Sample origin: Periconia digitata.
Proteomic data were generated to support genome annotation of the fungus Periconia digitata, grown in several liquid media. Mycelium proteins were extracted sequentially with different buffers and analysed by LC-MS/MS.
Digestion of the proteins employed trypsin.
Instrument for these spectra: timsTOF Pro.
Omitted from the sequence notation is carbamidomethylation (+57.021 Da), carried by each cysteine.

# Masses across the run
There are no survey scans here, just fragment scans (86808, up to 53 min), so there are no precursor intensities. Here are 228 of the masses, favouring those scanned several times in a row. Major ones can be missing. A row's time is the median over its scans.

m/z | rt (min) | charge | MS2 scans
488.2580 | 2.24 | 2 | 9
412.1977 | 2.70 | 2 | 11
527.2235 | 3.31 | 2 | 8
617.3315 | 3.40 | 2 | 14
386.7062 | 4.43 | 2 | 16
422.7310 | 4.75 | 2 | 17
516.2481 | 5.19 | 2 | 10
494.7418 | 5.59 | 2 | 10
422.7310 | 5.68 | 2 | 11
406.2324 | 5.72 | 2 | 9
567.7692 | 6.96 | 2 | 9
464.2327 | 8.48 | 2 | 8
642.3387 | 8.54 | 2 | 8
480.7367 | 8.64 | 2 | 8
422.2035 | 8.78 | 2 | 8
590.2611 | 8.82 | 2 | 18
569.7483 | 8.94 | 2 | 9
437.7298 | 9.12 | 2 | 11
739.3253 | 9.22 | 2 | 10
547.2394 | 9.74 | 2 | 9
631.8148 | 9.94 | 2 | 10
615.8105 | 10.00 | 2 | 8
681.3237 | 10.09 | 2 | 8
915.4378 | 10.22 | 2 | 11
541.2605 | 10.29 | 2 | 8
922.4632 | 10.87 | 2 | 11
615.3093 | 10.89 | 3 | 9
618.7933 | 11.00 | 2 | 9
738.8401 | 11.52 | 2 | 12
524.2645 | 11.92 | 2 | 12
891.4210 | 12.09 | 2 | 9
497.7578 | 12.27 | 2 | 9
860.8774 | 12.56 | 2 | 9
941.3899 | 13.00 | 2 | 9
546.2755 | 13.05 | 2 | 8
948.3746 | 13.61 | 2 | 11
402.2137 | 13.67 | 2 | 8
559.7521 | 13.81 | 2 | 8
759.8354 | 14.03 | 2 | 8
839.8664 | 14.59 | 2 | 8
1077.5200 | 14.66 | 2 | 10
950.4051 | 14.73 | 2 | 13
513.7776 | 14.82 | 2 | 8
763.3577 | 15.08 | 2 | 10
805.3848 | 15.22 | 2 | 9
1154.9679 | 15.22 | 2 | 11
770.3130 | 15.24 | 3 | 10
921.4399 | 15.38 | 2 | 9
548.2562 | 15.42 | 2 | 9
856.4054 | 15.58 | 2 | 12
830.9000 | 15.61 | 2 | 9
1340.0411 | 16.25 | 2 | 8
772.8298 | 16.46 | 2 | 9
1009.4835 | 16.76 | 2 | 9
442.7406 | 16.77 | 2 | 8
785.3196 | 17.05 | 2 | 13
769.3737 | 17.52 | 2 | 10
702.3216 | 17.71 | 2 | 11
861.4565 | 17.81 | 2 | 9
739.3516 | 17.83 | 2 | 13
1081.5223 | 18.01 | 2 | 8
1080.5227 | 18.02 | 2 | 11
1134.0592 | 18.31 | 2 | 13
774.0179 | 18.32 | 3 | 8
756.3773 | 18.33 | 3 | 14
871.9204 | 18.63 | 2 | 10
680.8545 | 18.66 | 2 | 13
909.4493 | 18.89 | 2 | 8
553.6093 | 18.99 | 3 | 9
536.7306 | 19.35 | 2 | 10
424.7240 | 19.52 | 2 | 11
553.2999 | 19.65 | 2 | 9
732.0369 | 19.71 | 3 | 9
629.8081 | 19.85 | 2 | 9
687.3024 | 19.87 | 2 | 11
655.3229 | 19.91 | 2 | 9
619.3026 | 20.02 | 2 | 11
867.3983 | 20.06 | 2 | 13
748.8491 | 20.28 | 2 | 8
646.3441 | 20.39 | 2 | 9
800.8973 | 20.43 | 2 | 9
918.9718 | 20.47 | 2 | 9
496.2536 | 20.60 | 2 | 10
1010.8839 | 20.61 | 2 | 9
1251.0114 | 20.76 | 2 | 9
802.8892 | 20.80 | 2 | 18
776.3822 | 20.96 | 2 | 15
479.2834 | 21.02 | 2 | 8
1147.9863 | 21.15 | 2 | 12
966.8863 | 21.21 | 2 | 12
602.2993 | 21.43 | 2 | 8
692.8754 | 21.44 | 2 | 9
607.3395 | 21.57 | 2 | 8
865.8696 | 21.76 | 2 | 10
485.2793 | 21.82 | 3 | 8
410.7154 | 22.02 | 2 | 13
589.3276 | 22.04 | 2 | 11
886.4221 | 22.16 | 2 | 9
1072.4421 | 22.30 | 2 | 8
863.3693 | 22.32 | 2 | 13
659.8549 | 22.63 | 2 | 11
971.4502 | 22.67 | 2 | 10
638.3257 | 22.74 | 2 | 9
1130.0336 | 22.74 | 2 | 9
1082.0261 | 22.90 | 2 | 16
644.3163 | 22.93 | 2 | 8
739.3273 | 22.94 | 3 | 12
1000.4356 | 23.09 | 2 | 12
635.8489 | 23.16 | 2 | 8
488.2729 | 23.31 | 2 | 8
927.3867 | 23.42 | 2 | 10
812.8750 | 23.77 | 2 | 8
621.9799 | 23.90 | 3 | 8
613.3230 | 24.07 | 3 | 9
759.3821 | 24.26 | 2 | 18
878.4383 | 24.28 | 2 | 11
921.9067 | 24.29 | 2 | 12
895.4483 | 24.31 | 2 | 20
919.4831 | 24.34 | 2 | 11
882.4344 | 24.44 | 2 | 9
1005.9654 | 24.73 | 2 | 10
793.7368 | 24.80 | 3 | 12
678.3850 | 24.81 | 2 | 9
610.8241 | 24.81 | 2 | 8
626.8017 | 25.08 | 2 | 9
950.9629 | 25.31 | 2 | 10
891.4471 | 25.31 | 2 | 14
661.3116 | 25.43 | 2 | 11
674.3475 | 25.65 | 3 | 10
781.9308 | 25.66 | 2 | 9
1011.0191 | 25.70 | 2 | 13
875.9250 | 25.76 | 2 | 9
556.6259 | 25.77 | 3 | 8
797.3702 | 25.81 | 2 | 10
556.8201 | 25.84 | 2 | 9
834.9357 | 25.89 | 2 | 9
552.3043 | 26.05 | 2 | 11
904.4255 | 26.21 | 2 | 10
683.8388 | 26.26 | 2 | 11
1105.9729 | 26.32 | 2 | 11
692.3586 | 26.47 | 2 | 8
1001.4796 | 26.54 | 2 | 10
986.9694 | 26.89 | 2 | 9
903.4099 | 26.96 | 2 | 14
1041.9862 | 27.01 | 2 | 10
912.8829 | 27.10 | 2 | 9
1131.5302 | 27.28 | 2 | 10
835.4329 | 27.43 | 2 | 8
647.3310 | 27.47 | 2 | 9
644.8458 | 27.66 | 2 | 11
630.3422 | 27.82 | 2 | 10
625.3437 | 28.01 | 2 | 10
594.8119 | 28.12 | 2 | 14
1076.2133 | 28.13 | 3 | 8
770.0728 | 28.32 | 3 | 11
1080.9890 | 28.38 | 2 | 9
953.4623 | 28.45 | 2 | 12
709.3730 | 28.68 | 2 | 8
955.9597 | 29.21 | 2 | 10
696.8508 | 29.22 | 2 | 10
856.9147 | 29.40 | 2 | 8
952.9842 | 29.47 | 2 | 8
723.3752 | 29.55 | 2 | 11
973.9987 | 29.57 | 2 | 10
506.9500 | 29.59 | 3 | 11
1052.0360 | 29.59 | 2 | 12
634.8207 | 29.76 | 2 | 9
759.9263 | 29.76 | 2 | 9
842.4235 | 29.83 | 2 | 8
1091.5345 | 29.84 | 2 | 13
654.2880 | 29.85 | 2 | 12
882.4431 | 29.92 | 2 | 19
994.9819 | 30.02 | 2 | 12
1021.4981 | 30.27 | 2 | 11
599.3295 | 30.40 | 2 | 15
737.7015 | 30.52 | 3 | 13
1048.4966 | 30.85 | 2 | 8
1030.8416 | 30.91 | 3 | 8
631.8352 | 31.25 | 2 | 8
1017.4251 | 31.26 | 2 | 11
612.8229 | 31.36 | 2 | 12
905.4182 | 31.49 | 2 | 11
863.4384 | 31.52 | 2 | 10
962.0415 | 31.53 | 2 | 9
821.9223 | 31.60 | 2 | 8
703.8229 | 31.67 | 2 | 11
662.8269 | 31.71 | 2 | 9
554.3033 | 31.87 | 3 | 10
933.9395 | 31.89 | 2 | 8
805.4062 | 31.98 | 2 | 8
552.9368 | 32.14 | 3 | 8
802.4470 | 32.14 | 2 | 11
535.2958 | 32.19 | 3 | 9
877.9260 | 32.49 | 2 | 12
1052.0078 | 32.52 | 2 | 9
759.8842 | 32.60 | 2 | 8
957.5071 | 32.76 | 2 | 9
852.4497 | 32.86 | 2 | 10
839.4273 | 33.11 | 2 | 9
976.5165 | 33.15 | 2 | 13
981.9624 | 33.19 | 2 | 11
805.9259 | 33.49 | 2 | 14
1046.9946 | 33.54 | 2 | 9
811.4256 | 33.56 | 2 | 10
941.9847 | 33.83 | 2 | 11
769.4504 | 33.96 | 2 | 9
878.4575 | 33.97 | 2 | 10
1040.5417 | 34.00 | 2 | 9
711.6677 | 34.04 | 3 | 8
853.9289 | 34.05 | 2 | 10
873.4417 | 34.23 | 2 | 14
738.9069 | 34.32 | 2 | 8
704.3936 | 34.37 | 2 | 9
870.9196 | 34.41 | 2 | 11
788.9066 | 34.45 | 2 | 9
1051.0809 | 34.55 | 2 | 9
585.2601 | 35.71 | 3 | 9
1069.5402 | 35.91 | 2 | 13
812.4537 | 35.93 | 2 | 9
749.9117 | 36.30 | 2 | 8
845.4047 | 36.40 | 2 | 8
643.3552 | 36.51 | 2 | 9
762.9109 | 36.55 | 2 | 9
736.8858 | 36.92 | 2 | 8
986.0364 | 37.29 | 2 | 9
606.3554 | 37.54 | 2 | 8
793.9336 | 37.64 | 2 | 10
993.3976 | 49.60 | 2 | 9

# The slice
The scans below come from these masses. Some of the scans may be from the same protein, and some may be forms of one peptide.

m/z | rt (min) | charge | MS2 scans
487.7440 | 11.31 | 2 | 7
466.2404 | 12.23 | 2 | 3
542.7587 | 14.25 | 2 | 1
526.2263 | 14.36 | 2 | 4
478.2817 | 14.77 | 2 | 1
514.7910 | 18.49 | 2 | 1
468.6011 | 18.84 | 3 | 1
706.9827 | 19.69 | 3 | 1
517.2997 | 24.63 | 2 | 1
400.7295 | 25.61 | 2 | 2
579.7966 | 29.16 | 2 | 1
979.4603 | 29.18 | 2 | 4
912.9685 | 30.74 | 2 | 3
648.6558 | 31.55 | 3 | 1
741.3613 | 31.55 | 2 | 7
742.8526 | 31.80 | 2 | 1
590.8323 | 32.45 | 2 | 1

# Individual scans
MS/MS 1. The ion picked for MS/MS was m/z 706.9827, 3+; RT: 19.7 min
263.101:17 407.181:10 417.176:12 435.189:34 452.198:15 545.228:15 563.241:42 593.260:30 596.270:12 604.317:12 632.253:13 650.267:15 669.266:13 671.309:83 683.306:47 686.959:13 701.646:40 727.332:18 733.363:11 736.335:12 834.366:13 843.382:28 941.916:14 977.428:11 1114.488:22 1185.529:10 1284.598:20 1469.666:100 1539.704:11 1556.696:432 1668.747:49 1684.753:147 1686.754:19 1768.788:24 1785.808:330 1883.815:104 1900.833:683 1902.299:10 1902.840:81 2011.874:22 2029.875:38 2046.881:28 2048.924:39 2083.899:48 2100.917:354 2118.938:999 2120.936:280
Candidate: AFDTQSQGVAHEDEGIMQR (firm, 99%)
Peak assignments: {"precursor": 2118.94, "y17": 1900.83, "y14": 1556.70, "y16": 1785.81, "y15": 1684.75, "y17-NH3": 1883.82, "y13": 1469.67, "y12++": 671.31, "y18+++": 683.31, "b5": 563.24, "y18-H2O": 2029.88, "b4": 435.19, "y10++": 593.26, "y16-NH3": 1768.79, "y9": 1114.49, "y11": 1284.60, "FD internal": 263.10, "b5-H2O": 545.23, "b6": 650.27, "y17-H2O++": 941.92, "b16-H2O++": 834.37, "b6-H2O": 632.25, "y5": 604.32, "b4-H2O": 417.18, "y6": 733.36, "y8": 977.43, "y10": 1185.53}

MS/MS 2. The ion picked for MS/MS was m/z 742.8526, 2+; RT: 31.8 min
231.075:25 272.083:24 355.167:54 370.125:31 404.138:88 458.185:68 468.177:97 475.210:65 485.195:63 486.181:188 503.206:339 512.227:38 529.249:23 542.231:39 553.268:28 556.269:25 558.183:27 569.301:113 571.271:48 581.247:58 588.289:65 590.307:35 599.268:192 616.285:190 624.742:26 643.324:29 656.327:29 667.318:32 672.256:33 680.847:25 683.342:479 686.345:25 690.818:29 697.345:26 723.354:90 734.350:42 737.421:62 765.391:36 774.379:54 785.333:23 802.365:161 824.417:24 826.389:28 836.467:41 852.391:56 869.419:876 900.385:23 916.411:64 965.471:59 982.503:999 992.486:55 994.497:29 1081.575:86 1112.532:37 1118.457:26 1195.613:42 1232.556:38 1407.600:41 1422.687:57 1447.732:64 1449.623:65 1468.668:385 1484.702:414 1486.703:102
Candidate: SSDNVLWNTLHAQ (firm, 99%)
Peak assignments: {"y8": 982.50, "y7": 869.42, "y6": 683.34, "precursor": 1484.70, "b5": 503.21, "b6-NH3": 599.27, "b6": 616.29, "b5-NH3": 486.18, "b7": 802.37, "y5": 569.30, "b4": 404.14, "y9": 1081.58, "a5": 475.21, "b8": 916.41, "b5-H2O": 485.20, "y8-NH3": 965.47, "y7-NH3": 852.39, "y3": 355.17, "y10": 1195.61, "b10-H2O": 1112.53, "y12-NH3++": 690.82, "b3-H2O": 272.08, "b7-NH3": 785.33}

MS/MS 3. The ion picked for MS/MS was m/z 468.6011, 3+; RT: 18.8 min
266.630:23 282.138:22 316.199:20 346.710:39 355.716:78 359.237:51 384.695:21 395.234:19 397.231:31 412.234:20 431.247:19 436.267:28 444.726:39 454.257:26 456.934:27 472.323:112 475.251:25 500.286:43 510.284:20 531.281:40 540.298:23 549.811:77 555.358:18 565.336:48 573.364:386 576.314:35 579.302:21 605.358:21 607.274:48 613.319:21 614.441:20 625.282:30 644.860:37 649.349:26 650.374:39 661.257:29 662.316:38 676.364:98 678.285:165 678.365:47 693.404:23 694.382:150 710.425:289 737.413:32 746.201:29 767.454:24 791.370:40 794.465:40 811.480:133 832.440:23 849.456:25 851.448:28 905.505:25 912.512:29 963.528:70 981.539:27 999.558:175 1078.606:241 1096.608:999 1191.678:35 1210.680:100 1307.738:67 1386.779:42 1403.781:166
Candidate: PPIPSTTHTLIAR (firm, 99%)
Peak assignments: {"y10": 1096.61, "y5": 573.36, "y6": 710.43, "y10-H2O": 1078.61, "y9": 999.56, "b7": 694.38, "y7": 811.48, "y4": 472.32, "b7-H2O": 676.36, "y6++": 355.72, "y3": 359.24, "y9++": 500.29, "y7-NH3": 794.47, "y6-H2O++": 346.71, "y12-H2O++": 644.86, "y11-H2O": 1191.68, "y7-H2O++": 397.23, "y8": 912.51, "y9-H2O": 981.54, "y6-NH3": 693.40, "y10-NH3++": 540.30, "y11++": 605.36, "y5-H2O": 555.36}

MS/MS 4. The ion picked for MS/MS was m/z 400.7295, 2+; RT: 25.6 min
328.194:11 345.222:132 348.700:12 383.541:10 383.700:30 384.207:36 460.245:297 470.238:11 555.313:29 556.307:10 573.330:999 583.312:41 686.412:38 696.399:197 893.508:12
Candidate: NILDIGR (good, 90%)
Peak assignments: {"y5": 573.33, "y4": 460.25, "y3": 345.22, "y6": 686.41, "y3-NH3": 328.19, "y5-NH3": 556.31}

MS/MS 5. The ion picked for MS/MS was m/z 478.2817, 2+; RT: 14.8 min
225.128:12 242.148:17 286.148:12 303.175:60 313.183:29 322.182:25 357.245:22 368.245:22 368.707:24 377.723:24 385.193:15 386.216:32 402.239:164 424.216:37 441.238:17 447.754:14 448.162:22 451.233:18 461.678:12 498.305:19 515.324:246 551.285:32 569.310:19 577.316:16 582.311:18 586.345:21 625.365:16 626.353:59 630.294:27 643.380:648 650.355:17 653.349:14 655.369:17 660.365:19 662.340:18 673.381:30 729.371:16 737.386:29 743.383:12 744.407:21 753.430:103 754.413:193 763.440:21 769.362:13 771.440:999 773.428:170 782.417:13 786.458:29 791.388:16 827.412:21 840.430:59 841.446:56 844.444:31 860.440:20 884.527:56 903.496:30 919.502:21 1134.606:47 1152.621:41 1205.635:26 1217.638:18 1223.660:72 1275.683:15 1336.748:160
Candidate: AIQQLVQR (firm, 99%)
Peak assignments: {"y6": 771.44, "y5": 643.38, "y4": 515.32, "y6-NH3": 754.41, "y3": 402.24, "y2": 303.18, "y5-NH3": 626.35, "y7": 884.53, "b4-NH3": 424.22, "y6++": 386.22, "b3": 313.18, "b7-H2O": 763.44, "y4-NH3": 498.31, "IQ internal": 242.15, "b4": 441.24, "y2-NH3": 286.15}
Likely co-fragmented peptide: VLAHTQISQTPLK, 3+, precursor 479.28. Ions: y3 357.25, y5 586.35, b6 650.36, y6 673.38, y7 786.46, y10 1152.62, y11 1223.66, y12 1336.75

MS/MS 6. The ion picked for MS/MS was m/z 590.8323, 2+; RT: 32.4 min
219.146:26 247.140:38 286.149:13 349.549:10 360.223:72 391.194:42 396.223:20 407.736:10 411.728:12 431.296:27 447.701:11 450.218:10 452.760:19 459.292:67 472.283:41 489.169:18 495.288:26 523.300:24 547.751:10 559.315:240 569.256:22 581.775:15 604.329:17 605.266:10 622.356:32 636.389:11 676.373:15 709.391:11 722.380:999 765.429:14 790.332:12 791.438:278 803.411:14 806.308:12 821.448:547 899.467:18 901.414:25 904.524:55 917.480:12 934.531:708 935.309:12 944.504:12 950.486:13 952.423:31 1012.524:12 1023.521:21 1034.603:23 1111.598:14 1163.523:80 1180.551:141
Candidate: FVLVYSPSLR (firm, 99%)
Peak assignments: {"y6": 722.38, "y8": 934.53, "y7": 821.45, "y5": 559.32, "b3": 360.22, "b4": 459.29, "y4": 472.28, "b2": 247.14, "b5": 622.36, "a4": 431.30, "a2": 219.15, "b6": 709.39}

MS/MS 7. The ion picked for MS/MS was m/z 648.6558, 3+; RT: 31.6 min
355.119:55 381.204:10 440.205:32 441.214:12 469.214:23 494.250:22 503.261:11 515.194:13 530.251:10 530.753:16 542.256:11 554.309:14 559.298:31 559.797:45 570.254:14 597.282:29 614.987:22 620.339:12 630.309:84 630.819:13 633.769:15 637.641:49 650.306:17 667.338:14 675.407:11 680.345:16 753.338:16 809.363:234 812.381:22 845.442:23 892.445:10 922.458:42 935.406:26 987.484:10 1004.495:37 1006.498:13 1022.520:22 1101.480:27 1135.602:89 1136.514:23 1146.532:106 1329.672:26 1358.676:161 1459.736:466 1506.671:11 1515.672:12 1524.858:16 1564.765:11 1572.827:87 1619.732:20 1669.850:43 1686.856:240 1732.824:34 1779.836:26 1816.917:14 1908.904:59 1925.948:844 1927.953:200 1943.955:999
Candidate: QENLTVLSHLPDTDFSK (firm, 99%)
Peak assignments: {"precursor": 1943.96, "y13": 1459.74, "y15": 1686.86, "y7": 809.36, "y12": 1358.68, "y10": 1146.53, "b10": 1135.60, "y14": 1572.83, "y11++": 630.31, "b3-NH3": 355.12, "b10-NH3++": 559.80, "y15-NH3": 1669.85, "y8": 922.46, "b9-H2O": 1004.50, "b10-H2O++": 559.30, "y5": 597.28, "b12-H2O": 1329.67, "b16-H2O": 1779.84, "b9": 1022.52, "b6-H2O": 667.34, "y3": 381.20, "y9++": 530.25}

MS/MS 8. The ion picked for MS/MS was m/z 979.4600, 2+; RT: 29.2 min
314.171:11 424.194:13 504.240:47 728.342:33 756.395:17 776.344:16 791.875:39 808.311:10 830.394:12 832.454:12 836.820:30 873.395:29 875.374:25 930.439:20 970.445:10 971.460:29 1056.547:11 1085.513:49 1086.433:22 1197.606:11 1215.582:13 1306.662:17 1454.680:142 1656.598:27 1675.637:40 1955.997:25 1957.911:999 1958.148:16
Candidate: LDFQPGSQPLNGDEGDIR (good, 90%)
Peak assignments: {"precursor": 1957.91, "y14": 1454.68, "y10": 1085.51, "b4": 504.24, "y15++": 791.88, "b8": 873.40, "y9-NH3": 971.46, "y8": 875.37, "b11": 1197.61, "b9": 970.45}

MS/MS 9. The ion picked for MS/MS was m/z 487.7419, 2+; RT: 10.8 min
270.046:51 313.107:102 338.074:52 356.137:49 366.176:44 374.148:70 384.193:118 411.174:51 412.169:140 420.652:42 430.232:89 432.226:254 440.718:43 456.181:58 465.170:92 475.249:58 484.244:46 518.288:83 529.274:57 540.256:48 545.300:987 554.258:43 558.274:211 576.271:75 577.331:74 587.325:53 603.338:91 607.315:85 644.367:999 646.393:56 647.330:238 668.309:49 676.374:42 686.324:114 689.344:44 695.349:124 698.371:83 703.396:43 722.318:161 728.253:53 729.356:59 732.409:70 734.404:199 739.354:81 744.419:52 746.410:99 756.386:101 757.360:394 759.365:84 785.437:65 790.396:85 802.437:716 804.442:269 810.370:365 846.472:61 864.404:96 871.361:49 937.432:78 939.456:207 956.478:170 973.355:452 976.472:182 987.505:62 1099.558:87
Candidate: GDGTVLQER (tentative, 60%) or none of these (tentative, 40%)
Peak assignments: {"y5": 644.37, "y4": 545.30, "y7": 802.44, "y3": 432.23}

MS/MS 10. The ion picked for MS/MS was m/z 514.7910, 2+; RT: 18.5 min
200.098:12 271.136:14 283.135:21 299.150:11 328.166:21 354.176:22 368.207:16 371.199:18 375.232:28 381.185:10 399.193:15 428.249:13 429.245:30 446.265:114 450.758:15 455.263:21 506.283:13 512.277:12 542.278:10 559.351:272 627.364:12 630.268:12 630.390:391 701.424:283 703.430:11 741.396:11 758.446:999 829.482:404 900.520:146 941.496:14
Candidate: GAAAGAALASIR (firm, 99%)
Peak assignments: {"y8": 758.45, "y9": 829.48, "y6": 630.39, "y7": 701.42, "y5": 559.35, "y10": 900.52, "y4": 446.27, "y4-NH3": 429.25, "y3": 375.23, "b5": 328.17, "a6": 371.20, "b6": 399.19, "y10++": 450.76, "b4": 271.14, "precursor-NH3++": 506.28, "b3": 200.10, "b10": 741.40, "b6-H2O": 381.19}

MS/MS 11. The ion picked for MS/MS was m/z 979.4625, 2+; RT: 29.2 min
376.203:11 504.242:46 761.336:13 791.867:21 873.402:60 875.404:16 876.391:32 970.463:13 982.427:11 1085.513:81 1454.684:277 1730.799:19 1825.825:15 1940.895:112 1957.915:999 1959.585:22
The same precursor as scan 8 and at about the same time. Recurring here: that scan's b4, b8, b9, y10, y14 and y15++.
Candidate: LDFQPGSQPLNGDEGDIR (good, 90%)
Peak assignments: {"precursor": 1957.92, "y14": 1454.68, "y10": 1085.51, "b8": 873.40, "b4": 504.24, "y15++": 791.87, "y7": 761.34, "b9": 970.46}

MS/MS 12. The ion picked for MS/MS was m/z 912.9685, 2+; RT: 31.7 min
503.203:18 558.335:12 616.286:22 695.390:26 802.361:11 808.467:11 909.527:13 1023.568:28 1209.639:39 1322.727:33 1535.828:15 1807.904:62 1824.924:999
Against scan 2, the neutral mass is about 340.23 Da heavier. Shared peaks include scan 2's b5, b6 and b7. Shifted by that mass: that scan's y3 to 695.39 (y6 here), y5 to 909.53 (y8 here), y6 to 1023.57 (y9 here), y7 to 1209.64 (y10 here), y8 to 1322.73 (y11 here).
Candidate: SSDNVLWNTLHAQALR (firm, 99%)
Peak assignments: {"precursor": 1824.92, "y10": 1209.64, "y11": 1322.73, "y9": 1023.57, "y6": 695.39, "b6": 616.29, "b5": 503.20, "y13": 1535.83, "y8": 909.53, "y5": 558.34, "y7": 808.47, "b7": 802.36}

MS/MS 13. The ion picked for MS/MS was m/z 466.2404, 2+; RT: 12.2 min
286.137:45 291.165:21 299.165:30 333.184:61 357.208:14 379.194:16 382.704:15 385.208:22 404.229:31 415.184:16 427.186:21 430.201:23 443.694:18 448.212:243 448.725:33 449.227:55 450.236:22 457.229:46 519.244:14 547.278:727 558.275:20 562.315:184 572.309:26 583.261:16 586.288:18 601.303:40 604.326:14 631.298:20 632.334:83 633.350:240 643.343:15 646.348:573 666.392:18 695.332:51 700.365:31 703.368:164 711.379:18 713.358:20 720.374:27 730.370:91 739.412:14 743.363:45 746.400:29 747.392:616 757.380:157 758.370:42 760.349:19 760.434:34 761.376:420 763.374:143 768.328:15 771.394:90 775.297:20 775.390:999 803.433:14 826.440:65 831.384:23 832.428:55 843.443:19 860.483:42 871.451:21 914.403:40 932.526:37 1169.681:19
Candidate: GVEVVDASR (good, 95%)
Peak assignments: {"y7": 775.39, "y5": 547.28, "y6": 646.35, "y4": 448.21, "b8": 757.38, "y3": 333.18, "precursor-H2O++": 457.23, "b3": 286.14, "y7-NH3": 758.37, "y4-H2O": 430.20, "b4": 385.21, "y7-H2O++": 379.19, "a4": 357.21}

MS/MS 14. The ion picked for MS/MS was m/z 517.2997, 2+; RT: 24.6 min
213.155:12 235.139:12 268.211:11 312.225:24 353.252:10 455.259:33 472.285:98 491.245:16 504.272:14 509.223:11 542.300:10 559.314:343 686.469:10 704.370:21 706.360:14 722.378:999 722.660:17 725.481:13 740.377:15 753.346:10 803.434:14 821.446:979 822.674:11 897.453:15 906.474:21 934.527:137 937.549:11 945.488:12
Compared with scan 6, the neutral mass is about 147.07 Da lighter. Shared peaks include scan 6's y4, y5, y6, y7 and y8. Shifted by that mass: scan 6's b3 to 213.16 (b2 here), b4 to 312.23 (b3 here).
Candidate: VLVYSPSLR (firm, 99%)
Peak assignments: {"y6": 722.38, "y7": 821.45, "y5": 559.31, "y8": 934.53, "y4": 472.29, "y4-NH3": 455.26, "b3": 312.23, "y6-H2O": 704.37, "y7-H2O": 803.43, "b2": 213.16}

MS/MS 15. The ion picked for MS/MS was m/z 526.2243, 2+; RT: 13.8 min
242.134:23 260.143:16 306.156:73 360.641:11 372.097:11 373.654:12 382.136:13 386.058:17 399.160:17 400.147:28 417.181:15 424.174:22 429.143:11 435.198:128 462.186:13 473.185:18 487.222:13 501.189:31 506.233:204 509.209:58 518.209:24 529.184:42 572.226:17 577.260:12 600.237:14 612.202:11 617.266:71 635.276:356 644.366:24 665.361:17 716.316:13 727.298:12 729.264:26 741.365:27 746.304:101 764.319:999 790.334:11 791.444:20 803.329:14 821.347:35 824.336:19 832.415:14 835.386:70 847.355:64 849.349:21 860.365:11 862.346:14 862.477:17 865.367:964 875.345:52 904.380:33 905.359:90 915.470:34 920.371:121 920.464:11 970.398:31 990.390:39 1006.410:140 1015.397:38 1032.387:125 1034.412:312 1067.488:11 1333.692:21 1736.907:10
Candidate: WTEEAEMR (firm, 99%)
Peak assignments: {"y6": 764.32, "y7": 865.37, "y5": 635.28, "y4": 506.23, "y3": 435.20, "b6": 746.30, "y2": 306.16, "b5": 617.27, "y7-H2O": 847.36, "y7-H2O++": 424.17, "b3-H2O": 399.16, "a2": 260.14, "b3": 417.18, "y6-H2O++": 373.65}

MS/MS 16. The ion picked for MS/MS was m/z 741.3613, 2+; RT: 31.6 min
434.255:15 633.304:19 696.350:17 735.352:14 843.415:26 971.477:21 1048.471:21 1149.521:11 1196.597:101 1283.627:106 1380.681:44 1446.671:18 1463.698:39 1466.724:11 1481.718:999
Candidate: TPSPQQFFDTVSK (firm, 99%)
Peak assignments: {"precursor": 1481.72, "y11": 1283.63, "y10": 1196.60, "y12": 1380.68, "y7": 843.42, "y8": 971.48, "b9": 1048.47, "y11-H2O++": 633.30, "y6": 696.35, "y4": 434.26, "b10": 1149.52}

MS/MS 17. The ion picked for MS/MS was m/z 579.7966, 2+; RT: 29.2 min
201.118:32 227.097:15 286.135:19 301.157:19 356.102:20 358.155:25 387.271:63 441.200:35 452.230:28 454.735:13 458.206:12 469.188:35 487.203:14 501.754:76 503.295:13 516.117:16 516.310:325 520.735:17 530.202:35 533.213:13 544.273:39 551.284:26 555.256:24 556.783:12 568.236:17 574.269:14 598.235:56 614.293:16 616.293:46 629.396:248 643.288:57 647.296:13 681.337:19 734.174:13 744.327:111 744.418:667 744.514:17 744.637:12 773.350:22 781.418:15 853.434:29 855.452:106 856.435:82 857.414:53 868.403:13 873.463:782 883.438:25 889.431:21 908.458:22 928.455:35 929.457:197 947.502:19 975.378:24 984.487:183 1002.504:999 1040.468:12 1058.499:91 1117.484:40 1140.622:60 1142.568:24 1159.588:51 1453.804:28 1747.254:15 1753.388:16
Candidate: GVEEDLELVR (firm, 99%)
Peak assignments: {"y8": 1002.50, "y7": 873.46, "y6": 744.42, "y4": 516.31, "y5": 629.40, "b9": 984.49, "y7-H2O": 855.45, "y7-NH3": 856.44, "y8++": 501.75, "y3": 387.27, "b6": 643.29, "b5": 530.20, "y9++": 551.28, "VEE internal": 358.16, "b3": 286.14, "EEDL internal": 487.20}

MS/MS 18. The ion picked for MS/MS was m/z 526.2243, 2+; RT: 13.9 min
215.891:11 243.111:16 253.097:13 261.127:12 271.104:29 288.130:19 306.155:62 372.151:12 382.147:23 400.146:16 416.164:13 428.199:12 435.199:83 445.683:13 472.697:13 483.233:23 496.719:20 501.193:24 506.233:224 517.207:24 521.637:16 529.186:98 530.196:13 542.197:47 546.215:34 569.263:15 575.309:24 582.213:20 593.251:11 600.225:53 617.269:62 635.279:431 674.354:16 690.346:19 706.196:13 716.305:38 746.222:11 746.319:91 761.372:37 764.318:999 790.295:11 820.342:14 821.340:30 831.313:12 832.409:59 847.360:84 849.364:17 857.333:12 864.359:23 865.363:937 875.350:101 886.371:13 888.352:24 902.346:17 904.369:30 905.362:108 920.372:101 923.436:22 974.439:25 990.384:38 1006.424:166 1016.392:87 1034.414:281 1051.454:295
The same precursor as scan 15 and at about the same time. Shared peaks include that scan's y2, y3, y4, y5, y6 and y7.
Candidate: WTEEAEMR (firm, 99%)
Peak assignments: {"y6": 764.32, "y7": 865.36, "y5": 635.28, "y4": 506.23, "y6-H2O": 746.32, "y7-H2O": 847.36, "y3": 435.20, "y5-H2O": 617.27, "y2": 306.16, "b4": 546.22, "b2": 288.13}

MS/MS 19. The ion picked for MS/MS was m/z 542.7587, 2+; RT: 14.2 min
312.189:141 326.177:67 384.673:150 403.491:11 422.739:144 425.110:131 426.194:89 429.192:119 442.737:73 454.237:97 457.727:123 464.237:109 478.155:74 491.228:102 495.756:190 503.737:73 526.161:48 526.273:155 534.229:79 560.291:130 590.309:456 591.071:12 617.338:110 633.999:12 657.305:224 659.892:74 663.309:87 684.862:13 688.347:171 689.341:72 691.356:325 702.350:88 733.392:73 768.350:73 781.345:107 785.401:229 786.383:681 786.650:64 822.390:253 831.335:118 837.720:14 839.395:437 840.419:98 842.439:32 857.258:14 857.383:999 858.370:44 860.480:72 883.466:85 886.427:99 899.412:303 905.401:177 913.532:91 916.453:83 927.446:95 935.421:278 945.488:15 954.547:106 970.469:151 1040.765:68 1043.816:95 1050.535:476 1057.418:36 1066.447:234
Candidate: NIAEMVDHR (speculative, 30%) or none of these (fair, 70%)
Peak assignments: {"y7": 857.38, "y5": 657.31, "y4": 526.27, "y8": 970.47, "y6-H2O++": 384.67, "y7++": 429.19, "y6-H2O": 768.35}

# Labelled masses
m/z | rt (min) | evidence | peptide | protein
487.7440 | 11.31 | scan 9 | GDGTVLQER (uncertain) | Sec20 C-terminal domain-containing protein (A0A9W4U439), if the peptide is right
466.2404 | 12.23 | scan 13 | GVEVVDASR | Uncharacterized protein (A0A9W4UI53)
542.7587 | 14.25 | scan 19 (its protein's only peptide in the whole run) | NIAEMVDHR (only a guess) | Beta-taxilin (A0A9W4XZA0), if the peptide is right (rests on one peptide)
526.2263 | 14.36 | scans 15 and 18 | WTEEAEMR | Uncharacterized protein (A0A9W4UI53)
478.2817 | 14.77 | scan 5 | AIQQLVQR | Sec20 C-terminal domain-containing protein (A0A9W4U439)
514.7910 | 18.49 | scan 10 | GAAAGAALASIR | Uncharacterized protein (A0A9W4UI53)
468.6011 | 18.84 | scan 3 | PPIPSTTHTLIAR | Sec20 C-terminal domain-containing protein (A0A9W4U439)
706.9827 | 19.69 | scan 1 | AFDTQSQGVAHEDEGIMQR | Uncharacterized protein (A0A9W4UI53)
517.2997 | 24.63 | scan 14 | VLVYSPSLR | Uncharacterized protein (A0A9W4UI53)
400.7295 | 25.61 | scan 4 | NILDIGR | Uncharacterized protein (A0A9W4UI53)
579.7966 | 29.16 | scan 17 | GVEEDLELVR | Sec20 C-terminal domain-containing protein (A0A9W4U439)
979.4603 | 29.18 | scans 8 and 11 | LDFQPGSQPLNGDEGDIR | Sec20 C-terminal domain-containing protein (A0A9W4U439)
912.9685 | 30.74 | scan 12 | SSDNVLWNTLHAQALR | Uncharacterized protein (A0A9W4UI53)
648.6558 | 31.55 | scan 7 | QENLTVLSHLPDTDFSK | Uncharacterized protein (A0A9W4UI53)
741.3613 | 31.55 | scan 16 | TPSPQQFFDTVSK | Uncharacterized protein (A0A9W4UI53)
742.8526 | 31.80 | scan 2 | SSDNVLWNTLHAQ | Uncharacterized protein (A0A9W4UI53)
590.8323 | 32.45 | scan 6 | FVLVYSPSLR | Uncharacterized protein (A0A9W4UI53)

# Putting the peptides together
- Scans 1, 2, 4, 6, 7, 10, 12, 13, 14, 15, 16 and 18: 11 peptides of Uncharacterized protein (PDIGIT_LOCUS9488, A0A9W4UI53). These scans cover residues 74-92, 100-112, 122-133, 146-153, 215-231, 235-244, 294-309, 351-357 and 411-419 of its 432 residues.
- Scans 3, 5, 8, 11 and 17: 4 peptides of Sec20 C-terminal domain-containing protein (PDIGIT_LOCUS2078, A0A9W4U439). These scans cover residues 2-14, 24-31, 35-52 and 65-74 of its 440 residues. Scan 9 may belong here too.